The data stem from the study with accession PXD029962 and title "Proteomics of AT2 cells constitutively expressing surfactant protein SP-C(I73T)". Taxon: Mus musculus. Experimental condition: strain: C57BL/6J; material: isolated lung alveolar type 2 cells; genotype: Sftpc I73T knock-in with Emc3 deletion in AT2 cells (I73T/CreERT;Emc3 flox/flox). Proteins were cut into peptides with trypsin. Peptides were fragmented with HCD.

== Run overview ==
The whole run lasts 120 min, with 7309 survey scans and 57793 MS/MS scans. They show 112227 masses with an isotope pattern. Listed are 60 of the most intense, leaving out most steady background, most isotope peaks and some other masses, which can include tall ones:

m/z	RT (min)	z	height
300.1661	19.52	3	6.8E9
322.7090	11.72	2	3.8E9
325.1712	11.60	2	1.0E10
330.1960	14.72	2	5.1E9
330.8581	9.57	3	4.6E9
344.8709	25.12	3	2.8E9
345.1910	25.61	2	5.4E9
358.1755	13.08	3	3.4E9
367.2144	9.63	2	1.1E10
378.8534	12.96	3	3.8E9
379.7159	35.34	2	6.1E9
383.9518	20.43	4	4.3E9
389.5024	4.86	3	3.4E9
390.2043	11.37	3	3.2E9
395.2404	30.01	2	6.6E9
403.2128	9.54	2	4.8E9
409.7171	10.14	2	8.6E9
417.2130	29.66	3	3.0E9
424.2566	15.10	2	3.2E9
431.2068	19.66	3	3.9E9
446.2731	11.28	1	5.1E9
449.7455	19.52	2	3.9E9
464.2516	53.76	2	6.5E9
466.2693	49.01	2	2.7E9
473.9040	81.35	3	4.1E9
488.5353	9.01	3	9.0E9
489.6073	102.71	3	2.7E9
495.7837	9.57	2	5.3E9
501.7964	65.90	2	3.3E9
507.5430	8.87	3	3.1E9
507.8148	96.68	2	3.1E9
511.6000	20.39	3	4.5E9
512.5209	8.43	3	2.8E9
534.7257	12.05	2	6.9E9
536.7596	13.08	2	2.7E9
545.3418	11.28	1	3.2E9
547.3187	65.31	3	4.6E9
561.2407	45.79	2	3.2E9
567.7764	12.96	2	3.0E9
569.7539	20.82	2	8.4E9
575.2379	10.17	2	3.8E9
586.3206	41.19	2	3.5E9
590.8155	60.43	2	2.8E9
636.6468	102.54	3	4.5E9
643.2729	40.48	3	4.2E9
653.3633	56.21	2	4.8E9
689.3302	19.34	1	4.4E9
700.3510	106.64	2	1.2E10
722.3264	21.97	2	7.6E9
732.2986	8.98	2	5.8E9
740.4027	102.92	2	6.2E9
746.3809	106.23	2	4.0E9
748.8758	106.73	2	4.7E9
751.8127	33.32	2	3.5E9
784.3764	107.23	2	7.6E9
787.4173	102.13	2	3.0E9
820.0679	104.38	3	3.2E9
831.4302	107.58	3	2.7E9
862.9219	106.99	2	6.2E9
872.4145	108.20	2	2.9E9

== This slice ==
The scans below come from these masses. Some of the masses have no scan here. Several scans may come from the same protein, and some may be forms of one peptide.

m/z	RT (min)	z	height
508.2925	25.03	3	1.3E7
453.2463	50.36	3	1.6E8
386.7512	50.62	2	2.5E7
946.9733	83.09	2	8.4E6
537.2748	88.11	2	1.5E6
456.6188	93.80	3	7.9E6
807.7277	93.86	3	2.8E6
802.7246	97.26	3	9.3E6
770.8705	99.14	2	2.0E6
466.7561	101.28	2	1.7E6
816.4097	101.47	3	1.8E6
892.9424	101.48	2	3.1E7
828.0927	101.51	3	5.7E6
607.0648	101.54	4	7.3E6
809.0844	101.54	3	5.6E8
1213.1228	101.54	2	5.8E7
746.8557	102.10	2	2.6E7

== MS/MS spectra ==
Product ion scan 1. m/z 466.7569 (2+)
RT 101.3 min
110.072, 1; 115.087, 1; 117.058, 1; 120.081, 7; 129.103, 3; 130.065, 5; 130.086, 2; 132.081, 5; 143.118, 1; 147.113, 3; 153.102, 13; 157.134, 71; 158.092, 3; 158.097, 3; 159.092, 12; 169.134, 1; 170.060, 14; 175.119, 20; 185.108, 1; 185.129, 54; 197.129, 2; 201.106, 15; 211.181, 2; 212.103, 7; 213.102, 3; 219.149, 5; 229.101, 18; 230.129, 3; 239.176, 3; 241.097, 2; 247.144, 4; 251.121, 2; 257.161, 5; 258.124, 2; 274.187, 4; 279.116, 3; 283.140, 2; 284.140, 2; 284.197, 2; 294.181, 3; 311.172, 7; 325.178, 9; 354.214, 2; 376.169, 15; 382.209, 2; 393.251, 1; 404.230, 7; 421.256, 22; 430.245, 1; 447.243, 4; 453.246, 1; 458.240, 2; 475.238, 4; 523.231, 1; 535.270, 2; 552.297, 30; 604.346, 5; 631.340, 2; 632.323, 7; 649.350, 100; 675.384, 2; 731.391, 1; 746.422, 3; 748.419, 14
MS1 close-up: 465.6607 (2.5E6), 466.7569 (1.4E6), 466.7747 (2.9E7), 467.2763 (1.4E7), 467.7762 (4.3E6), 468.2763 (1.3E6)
Labelled peaks: 147.113 y1, 294.181 y2, 393.251 y3, 604.346 y5, 675.384 y6, 746.422 y7, 258.124 b2, 129.103 y1-H2O, 130.086 y1-NH3, 523.231 b5-NH3, 230.129 a2, 458.240 p-NH3^2, 120.081 imm F, 159.092 imm W
Top hit: WAAPNVFK (confidence 0.90)

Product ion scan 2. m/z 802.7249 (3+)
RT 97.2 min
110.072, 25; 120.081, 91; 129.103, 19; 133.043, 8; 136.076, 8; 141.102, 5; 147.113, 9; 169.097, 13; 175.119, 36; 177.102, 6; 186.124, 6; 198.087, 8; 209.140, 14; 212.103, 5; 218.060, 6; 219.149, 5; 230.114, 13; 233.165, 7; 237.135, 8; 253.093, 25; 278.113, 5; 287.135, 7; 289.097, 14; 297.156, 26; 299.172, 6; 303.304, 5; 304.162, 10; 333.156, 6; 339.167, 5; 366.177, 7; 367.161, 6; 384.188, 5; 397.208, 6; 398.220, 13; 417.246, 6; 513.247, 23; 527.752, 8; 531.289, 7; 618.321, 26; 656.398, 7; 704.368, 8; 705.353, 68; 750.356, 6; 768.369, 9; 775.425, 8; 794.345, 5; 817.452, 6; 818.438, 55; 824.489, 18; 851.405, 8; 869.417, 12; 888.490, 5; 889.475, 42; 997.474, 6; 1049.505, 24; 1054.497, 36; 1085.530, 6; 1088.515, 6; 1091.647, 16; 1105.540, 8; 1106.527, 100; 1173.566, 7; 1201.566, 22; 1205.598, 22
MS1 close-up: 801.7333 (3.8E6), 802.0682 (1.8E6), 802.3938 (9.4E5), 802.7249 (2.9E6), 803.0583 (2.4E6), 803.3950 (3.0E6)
Labelled peaks: 175.119 y1, 304.162 y2, 417.246 y3, 531.289 y4, 618.321 y5, 705.353 y6, 818.438 y7, 889.475 y8, 1049.505 y9, 1106.527 y10, 1205.598 y11, 398.220 b3, 513.247 b4, 768.369 b7, 869.417 b8, 997.474 b9, 1054.497 b10, 527.752 b10^2, 1201.566 b11, 851.405 b16^2, 287.135 y2-NH3, 1088.515 y10-H2O, 750.356 b7-H2O, 233.165 a2, 1173.566 a11, 212.103 internal TQ-H2O, 218.060 internal GC(+57.02), 230.114 internal TQ, 253.093 internal HD, 289.097 internal GC(+57.02)A, 333.156 internal QGF, 366.177 internal LHD, 110.072 imm H, 120.081 imm F, 133.043 imm C(cam)
Top hit: FLHDPSATQGFVGC(+57.02)ALSSNIQ(+0.98)R (confidence 0.98)

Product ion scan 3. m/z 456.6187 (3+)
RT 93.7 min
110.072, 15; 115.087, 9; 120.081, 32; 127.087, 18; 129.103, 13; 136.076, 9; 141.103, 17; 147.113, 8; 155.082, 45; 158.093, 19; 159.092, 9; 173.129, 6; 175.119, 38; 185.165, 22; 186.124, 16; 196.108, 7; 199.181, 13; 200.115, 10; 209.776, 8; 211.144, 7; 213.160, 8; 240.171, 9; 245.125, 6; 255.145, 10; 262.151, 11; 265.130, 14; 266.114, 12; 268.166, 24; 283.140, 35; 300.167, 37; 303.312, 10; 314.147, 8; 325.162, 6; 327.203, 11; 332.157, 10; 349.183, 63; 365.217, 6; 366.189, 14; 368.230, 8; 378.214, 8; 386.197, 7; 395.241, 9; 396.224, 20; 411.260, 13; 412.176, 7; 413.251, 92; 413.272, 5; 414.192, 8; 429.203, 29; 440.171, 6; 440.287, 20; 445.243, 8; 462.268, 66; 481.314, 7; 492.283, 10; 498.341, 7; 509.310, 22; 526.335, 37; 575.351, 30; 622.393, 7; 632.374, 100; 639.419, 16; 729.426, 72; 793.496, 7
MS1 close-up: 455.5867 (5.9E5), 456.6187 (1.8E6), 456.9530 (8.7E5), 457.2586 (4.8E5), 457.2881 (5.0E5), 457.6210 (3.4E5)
Labelled peaks: 175.119 y1, 262.151 y2, 349.183 y3, 462.268 y4, 575.351 y5, 632.374 y6, 729.426 y7, 365.217 y7^2, 300.167 b2, 413.251 b3, 526.335 b4, 639.419 b5, 793.496 b7, 158.093 y1-NH3, 245.125 y2-NH3, 332.157 y3-NH3, 445.243 y4-NH3, 283.140 b2-NH3, 395.241 b3-H2O, 396.224 b3-NH3, 509.310 b4-NH3, 622.393 b5-NH3, 498.341 a4, 127.087 internal PG-CO, 155.082 internal PG, 211.144 internal LP, 268.166 internal LPG
Top hit: NK(+57.02)LILPGLISSR (confidence 0.50); else (+57.02)-NKLILPGLISSR (confidence 0.25)
The fragments leave the site open.

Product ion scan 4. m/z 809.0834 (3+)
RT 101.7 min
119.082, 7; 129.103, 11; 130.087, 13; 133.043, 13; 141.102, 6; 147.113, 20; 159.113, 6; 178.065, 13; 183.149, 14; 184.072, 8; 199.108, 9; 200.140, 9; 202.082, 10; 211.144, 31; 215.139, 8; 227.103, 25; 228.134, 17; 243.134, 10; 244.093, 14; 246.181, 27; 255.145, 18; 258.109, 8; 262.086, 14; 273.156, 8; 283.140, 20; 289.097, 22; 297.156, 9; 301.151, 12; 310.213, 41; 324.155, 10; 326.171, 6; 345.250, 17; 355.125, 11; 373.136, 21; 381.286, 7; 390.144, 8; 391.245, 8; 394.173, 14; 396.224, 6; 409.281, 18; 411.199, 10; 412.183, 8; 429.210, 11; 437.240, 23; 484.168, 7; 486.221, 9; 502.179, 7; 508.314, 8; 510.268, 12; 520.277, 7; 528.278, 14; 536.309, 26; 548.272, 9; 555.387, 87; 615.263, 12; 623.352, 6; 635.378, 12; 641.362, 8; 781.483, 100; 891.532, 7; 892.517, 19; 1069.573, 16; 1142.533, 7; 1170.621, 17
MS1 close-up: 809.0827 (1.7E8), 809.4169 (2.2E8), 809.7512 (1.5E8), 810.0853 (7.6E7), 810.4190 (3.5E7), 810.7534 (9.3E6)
Labelled peaks: 147.113 y1, 246.181 y2, 345.250 y3, 555.387 y5, 781.483 y7, 391.245 y7^2, 1069.573 y9, 1170.621 y10, 202.082 b3, 301.151 b4, 429.210 b5, 528.278 b6, 641.362 b7, 1142.533 b11, 129.103 y1-H2O, 130.087 y1-NH3, 891.532 y8-H2O, 892.517 y8-NH3, 184.072 b3-H2O, 283.140 b4-H2O, 411.199 b5-H2O, 412.183 b5-NH3, 510.268 b6-H2O, 623.352 b7-H2O, 273.156 a4, 183.149 internal PL-CO, 199.108 internal PE-CO, 200.140 internal VQ-CO, 211.144 internal PL, 215.139 internal LT, 227.103 internal PE, 228.134 internal VQ, 243.134 internal LE, 244.093 internal DQ, 258.109 internal QE, 262.086 internal TC(+57.02), 289.097 internal C(+57.02)Q, 310.213 internal PLV, 324.155 internal PEP, 355.125 internal EDQ-H2O, 373.136 internal EDQ, 390.144 internal TC(+57.02)Q, 409.281 internal PLVV, 437.240 internal PEPL, 486.221 internal LEDQ, 502.179 internal EDQE, 536.309 internal PEPLV, 635.378 internal PEPLVV, 133.043 imm C(cam)
Top hit: GGSVQVLEDQELTC(+57.02)QPEPLVVK (confidence 0.99)

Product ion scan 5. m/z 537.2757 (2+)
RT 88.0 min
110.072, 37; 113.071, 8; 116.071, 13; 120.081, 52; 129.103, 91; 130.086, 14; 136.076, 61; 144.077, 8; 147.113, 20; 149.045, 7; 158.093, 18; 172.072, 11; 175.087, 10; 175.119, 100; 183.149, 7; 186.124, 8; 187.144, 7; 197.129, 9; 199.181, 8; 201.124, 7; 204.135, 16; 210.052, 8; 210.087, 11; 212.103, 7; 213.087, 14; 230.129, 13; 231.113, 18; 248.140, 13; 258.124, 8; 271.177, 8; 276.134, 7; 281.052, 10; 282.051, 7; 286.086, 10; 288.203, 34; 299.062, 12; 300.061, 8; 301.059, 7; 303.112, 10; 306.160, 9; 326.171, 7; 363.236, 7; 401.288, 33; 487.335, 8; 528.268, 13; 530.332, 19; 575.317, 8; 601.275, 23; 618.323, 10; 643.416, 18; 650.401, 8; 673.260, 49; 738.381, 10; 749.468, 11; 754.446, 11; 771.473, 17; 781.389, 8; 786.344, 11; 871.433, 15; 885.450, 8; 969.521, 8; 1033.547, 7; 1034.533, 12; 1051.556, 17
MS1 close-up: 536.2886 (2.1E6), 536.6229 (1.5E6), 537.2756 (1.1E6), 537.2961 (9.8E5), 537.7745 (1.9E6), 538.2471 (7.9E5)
Labelled peaks: 175.119 y1, 288.203 y2, 401.288 y3, 276.134 b2, 673.260 b5, 786.344 b6, 158.093 y1-NH3, 271.177 y2-NH3, 618.323 y5-NH3, 781.389 y6-NH3, 258.124 b2-H2O, 248.140 a2, 528.268 p-H2O^2, 120.081 imm F, 136.076 imm Y
Top hit: QFYPDLIR with a sodium ion in place of a proton (+21.982 Da); the site is not settled (confidence 0.90)

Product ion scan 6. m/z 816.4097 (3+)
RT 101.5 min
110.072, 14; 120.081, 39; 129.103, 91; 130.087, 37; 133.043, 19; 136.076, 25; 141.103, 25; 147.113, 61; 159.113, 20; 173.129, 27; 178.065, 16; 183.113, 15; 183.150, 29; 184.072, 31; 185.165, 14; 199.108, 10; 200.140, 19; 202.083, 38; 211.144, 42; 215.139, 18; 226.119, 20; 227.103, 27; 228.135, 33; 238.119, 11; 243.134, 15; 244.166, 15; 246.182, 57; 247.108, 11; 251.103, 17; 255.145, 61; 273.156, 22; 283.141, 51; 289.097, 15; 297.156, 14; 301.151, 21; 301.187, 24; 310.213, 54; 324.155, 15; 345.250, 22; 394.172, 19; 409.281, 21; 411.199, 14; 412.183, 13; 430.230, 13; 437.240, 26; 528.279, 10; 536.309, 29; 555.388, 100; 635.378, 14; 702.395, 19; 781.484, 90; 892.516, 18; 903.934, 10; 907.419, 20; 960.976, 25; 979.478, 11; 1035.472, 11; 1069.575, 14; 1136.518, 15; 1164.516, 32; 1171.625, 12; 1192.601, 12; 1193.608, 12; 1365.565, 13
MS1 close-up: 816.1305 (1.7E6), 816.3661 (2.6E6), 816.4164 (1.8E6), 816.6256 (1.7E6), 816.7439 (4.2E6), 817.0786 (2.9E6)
Against scan 4, this peptide measures about 21.98 Da heavier. The peaks in common include scan 4's b4, b6, y1, y2, y3, y5, y7 and y9. Moved by the same mass: that scan's b11 to 1164.516.
Labelled peaks: 147.113 y1, 246.182 y2, 345.250 y3, 173.129 y3^2, 555.388 y5, 781.484 y7, 1069.575 y9, 903.934 y15^2, 202.083 b3, 301.151 b4, 528.279 b6, 907.419 b9, 1035.472 b10, 1164.516 b11, 129.103 y1-H2O, 130.087 y1-NH3, 892.516 y8-NH3, 184.072 b3-H2O, 283.141 b4-H2O, 411.199 b5-H2O, 412.183 b5-NH3, 273.156 a4, 1136.518 a11, 183.150 internal PL-CO, 199.108 internal PE-CO, 200.140 internal VQ-CO, 211.144 internal PL, 215.139 internal LT, 226.119 internal QP, 227.103 internal PE, 228.135 internal VQ, 243.134 internal EL, 289.097 internal C(+57.02)Q, 310.213 internal PLV, 324.155 internal PEP, 409.281 internal PLVV, 437.240 internal PEPL, 536.309 internal PEPLV, 635.378 internal PEPLVV, 133.043 imm C(cam)
Top hit: GGSVQVLEDQELTC(+57.02)QPEPLVVK, carrying a sodium ion in place of a proton (+21.982 Da) at an undetermined site (confidence 0.90)

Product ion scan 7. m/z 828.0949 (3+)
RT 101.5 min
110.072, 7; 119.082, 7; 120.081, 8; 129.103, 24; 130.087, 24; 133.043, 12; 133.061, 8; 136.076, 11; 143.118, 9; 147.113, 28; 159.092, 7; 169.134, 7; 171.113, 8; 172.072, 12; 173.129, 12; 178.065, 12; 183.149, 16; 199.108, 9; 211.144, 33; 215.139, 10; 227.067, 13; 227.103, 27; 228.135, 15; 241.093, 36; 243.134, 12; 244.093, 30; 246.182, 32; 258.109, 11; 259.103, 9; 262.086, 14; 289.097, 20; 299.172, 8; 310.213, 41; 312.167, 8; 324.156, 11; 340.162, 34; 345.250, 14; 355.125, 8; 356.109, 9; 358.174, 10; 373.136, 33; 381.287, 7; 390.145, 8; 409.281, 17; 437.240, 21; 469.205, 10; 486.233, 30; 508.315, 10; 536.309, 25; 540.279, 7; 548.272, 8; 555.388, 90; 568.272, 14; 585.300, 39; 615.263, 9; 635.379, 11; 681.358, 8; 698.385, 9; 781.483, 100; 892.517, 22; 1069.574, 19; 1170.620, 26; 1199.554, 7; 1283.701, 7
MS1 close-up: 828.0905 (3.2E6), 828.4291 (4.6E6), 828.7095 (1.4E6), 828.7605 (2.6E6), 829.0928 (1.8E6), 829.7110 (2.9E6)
Compared with scan 4, this peptide measures about 57.03 Da heavier. Shared peaks include scan 4's y1, y2, y3, y5, y7, y9 and y10. Moved by the same mass: that scan's b5 to 486.233, b6 to 585.300, b7 to 698.385, b11 to 1199.554.
Labelled peaks: 147.113 y1, 246.182 y2, 345.250 y3, 173.129 y3^2, 555.388 y5, 781.483 y7, 1069.574 y9, 1170.620 y10, 1283.701 y11, 172.072 b2, 259.103 b3, 358.174 b4, 486.233 b5, 585.300 b6, 698.385 b7, 1199.554 b11, 129.103 y1-H2O, 130.087 y1-NH3, 892.517 y8-NH3, 241.093 b3-H2O, 340.162 b4-H2O, 469.205 b5-NH3, 568.272 b6-NH3, 681.358 b7-NH3, 183.149 internal PL-CO, 199.108 internal PE-CO, 211.144 internal PL, 215.139 internal LT, 227.103 internal PE, 228.135 internal VQ, 243.134 internal LE, 244.093 internal DQ, 258.109 internal QE, 262.086 internal TC(+57.02), 289.097 internal C(+57.02)Q, 310.213 internal PLV, 324.156 internal PEP, 355.125 internal EDQ-H2O, 373.136 internal EDQ, 390.145 internal TC(+57.02)Q, 409.281 internal PLVV, 437.240 internal PEPL, 536.309 internal PEPLV, 635.379 internal PEPLVV, 133.043 imm C(cam)
Top hit: (+57.02)-GGSVQVLEDQELTC(+57.02)QPEPLVVK (confidence 0.70)

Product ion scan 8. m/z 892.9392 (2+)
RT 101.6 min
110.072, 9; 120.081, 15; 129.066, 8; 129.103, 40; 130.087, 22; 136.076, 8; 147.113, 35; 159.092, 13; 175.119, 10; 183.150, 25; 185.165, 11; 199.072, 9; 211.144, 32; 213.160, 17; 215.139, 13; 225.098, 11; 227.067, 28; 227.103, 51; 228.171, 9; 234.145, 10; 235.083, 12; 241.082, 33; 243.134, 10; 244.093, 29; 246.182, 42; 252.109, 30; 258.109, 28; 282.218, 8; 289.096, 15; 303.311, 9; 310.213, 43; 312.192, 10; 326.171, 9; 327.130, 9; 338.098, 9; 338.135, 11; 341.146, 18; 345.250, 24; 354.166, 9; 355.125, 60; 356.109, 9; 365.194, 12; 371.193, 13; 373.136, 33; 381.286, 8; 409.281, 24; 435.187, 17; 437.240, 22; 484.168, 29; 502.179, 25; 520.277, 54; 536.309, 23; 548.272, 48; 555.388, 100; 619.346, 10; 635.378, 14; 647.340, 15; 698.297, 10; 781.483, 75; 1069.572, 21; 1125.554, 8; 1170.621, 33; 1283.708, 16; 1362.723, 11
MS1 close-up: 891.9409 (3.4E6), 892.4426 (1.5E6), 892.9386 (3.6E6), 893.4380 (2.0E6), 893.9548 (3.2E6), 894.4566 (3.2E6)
Compared with scan 4, this peptide measures about 640.36 Da lighter. Shared peaks include that scan's y1, y2, y3, y5, y7, y9 and y10. Moved by the same mass: scan 4's b11 to 502.179 (b4 here).
Labelled peaks: 147.113 y1, 246.182 y2, 345.250 y3, 555.388 y5, 781.483 y7, 1069.572 y9, 1170.621 y10, 1283.708 y11, 373.136 b3, 502.179 b4, 129.103 y1-H2O, 130.087 y1-NH3, 228.171 y2-H2O, 227.067 b2-H2O, 355.125 b3-H2O, 356.109 b3-NH3, 484.168 b4-H2O, 698.297 b6-H2O, 310.213 internal PLV, 371.193 internal QEL, 409.281 internal PLVV, 437.240 internal PEPL, 536.309 internal PEPLV, 635.378 internal PEPLVV
Top hit: EDQELTC(+57.02)QPEPLVVK (confidence 0.99)

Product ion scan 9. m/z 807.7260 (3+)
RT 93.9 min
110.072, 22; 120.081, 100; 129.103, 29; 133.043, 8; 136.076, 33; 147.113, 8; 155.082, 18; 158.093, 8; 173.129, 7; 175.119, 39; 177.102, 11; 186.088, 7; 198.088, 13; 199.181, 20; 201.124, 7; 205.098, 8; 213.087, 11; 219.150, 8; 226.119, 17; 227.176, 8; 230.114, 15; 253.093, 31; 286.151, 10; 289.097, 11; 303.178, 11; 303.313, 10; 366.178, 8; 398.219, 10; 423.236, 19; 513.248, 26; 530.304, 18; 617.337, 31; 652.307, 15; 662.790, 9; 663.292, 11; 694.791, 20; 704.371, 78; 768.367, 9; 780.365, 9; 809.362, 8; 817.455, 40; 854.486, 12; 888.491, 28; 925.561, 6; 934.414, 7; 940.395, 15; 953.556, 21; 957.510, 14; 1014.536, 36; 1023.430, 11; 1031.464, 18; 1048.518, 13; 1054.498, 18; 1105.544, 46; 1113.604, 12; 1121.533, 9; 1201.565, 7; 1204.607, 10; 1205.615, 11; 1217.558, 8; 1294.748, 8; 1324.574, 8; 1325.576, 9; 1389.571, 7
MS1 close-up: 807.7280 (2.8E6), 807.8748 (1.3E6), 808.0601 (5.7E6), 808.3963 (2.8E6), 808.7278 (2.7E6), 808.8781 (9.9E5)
Labelled peaks: -
Top hit: unidentified

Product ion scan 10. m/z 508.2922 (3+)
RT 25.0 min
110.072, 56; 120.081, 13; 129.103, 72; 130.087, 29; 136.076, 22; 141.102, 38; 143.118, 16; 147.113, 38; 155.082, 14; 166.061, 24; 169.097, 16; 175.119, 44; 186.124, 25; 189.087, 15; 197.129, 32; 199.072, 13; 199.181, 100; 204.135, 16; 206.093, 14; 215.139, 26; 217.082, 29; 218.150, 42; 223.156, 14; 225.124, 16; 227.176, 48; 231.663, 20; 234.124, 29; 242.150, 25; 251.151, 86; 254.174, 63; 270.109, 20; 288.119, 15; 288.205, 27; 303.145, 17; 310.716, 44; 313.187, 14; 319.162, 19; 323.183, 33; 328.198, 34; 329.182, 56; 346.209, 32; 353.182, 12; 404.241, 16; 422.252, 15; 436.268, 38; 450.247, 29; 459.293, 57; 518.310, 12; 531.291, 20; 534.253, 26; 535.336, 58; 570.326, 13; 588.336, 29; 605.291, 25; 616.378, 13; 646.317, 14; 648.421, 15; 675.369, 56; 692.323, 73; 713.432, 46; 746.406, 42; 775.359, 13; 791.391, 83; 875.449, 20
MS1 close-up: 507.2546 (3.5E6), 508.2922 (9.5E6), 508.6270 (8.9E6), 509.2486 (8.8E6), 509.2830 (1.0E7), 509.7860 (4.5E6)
Labelled peaks: 147.113 y1, 218.150 y2, 346.209 y3, 459.293 y4, 588.336 y5, 675.369 y6, 746.406 y7, 875.449 y8, 251.151 b2, 436.268 b3, 535.336 b4, 648.421 b5, 129.103 y1-H2O, 130.087 y1-NH3, 328.198 y3-H2O, 329.182 y3-NH3, 570.326 y5-H2O, 518.310 b4-NH3, 223.156 a2, 270.109 internal EAS-H2O, 288.119 internal EAS, 313.187 internal IQA, 422.252 internal HK(+57.02)V, 110.072 imm H
Top hit: LHK(+57.02)VIEASEIQAK (confidence 0.75)

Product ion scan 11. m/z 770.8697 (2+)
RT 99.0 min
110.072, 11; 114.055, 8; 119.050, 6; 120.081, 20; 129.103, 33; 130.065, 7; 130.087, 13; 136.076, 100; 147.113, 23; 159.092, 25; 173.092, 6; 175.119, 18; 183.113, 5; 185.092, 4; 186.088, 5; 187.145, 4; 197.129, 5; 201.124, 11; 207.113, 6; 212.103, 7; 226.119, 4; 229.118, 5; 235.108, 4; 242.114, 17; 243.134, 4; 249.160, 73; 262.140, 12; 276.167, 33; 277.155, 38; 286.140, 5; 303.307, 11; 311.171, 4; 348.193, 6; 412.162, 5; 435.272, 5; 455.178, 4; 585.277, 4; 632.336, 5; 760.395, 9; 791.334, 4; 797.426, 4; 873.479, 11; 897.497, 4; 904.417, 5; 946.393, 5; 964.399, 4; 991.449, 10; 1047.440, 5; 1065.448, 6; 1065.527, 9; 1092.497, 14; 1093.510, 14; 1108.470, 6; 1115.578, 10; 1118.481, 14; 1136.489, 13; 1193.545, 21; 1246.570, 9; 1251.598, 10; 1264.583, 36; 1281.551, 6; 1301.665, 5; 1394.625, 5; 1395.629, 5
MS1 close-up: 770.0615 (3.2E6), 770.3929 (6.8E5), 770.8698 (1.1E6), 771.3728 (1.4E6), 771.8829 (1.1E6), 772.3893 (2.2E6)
Labelled peaks: -
Top hit: no reliable match

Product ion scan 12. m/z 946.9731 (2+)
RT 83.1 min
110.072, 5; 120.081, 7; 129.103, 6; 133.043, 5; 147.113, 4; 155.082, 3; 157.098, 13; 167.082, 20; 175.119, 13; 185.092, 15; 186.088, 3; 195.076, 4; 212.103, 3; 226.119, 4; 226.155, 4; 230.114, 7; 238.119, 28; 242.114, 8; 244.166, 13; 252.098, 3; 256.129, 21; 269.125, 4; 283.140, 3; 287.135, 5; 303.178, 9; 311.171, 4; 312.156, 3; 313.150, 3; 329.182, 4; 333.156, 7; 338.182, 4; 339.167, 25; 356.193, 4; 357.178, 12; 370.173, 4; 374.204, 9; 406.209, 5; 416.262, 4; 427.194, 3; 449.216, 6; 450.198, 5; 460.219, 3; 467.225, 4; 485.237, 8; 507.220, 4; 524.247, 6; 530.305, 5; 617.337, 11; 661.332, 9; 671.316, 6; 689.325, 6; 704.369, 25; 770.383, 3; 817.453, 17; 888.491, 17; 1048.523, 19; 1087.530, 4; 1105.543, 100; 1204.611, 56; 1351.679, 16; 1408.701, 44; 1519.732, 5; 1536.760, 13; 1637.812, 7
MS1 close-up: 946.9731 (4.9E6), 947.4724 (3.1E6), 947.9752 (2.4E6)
Labelled peaks: 175.119 y1, 303.178 y2, 416.262 y3, 530.305 y4, 617.337 y5, 704.369 y6, 817.453 y7, 888.491 y8, 1048.523 y9, 1105.543 y10, 1204.611 y11, 1351.679 y12, 1408.701 y13, 1536.760 y14, 1637.812 y15, 185.092 b2, 256.129 b3, 357.178 b4, 485.237 b5, 689.325 b7, 1087.530 y10-H2O, 1519.732 y14-NH3, 167.082 b2-H2O, 238.119 b3-H2O, 339.167 b4-H2O, 467.225 b5-H2O, 524.247 b6-H2O, 671.316 b7-H2O, 770.383 b8-H2O, 157.098 a2, 329.182 a4, 661.332 a7, 186.088 internal QG, 212.103 internal TQ-H2O, 230.114 internal TQ, 269.125 internal TQG-H2O, 287.135 internal TQG, 333.156 internal QGF, 356.193 internal NIQ, 120.081 imm F, 133.043 imm C(cam)
Top hit: PSATQGFVGC(+57.02)ALSSNIQR (confidence 0.99)

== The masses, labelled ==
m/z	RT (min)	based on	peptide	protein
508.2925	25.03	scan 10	LHK(+57.02)VIEASEIQAK (uncertain)	Selenbp1 (or a close relative), if the peptide is right
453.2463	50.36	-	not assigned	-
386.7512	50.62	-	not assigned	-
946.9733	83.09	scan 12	PSATQGFVGC(+57.02)ALSSNIQR	Selenbp1 (or a close relative)
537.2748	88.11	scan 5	QFYPDLIR with a sodium ion in place of a proton (+21.982 Da); the site is not settled	Selenbp1 (or a close relative)
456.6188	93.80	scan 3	NK(+57.02)LILPGLISSR (uncertain)	Selenbp1 (or a close relative), if the peptide is right
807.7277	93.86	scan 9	not assigned	-
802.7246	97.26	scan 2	FLHDPSATQGFVGC(+57.02)ALSSNIQ(+0.98)R	Selenbp1 (or a close relative)
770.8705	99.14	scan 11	not assigned	-
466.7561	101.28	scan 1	WAAPNVFK	Selenbp1 (or a close relative)
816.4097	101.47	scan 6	GGSVQVLEDQELTC(+57.02)QPEPLVVK, carrying a sodium ion in place of a proton (+21.982 Da) at an undetermined site	Selenbp1 (or a close relative)
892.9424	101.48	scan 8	EDQELTC(+57.02)QPEPLVVK	Selenbp1 (or a close relative)
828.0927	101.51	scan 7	(+57.02)-GGSVQVLEDQELTC(+57.02)QPEPLVVK (uncertain)	Selenbp1 (or a close relative), if the peptide is right
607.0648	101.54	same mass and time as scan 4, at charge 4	GGSVQVLEDQELTC(+57.02)QPEPLVVK	Selenbp1 (or a close relative)
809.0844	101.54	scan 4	GGSVQVLEDQELTC(+57.02)QPEPLVVK	Selenbp1 (or a close relative)
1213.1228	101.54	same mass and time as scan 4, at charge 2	GGSVQVLEDQELTC(+57.02)QPEPLVVK	Selenbp1 (or a close relative)
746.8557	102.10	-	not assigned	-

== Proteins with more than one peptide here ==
- Scans 1, 2, 4, 5, 6, 8 and 12: 6 peptides of Methanethiol oxidase (Selenbp1, P17563). These scans cover residues 204-211, 255-276, 358-379 and 412-419 of its 472 residues. Each could also come from a close relative. Scans 3, 7 and 10 may belong here too.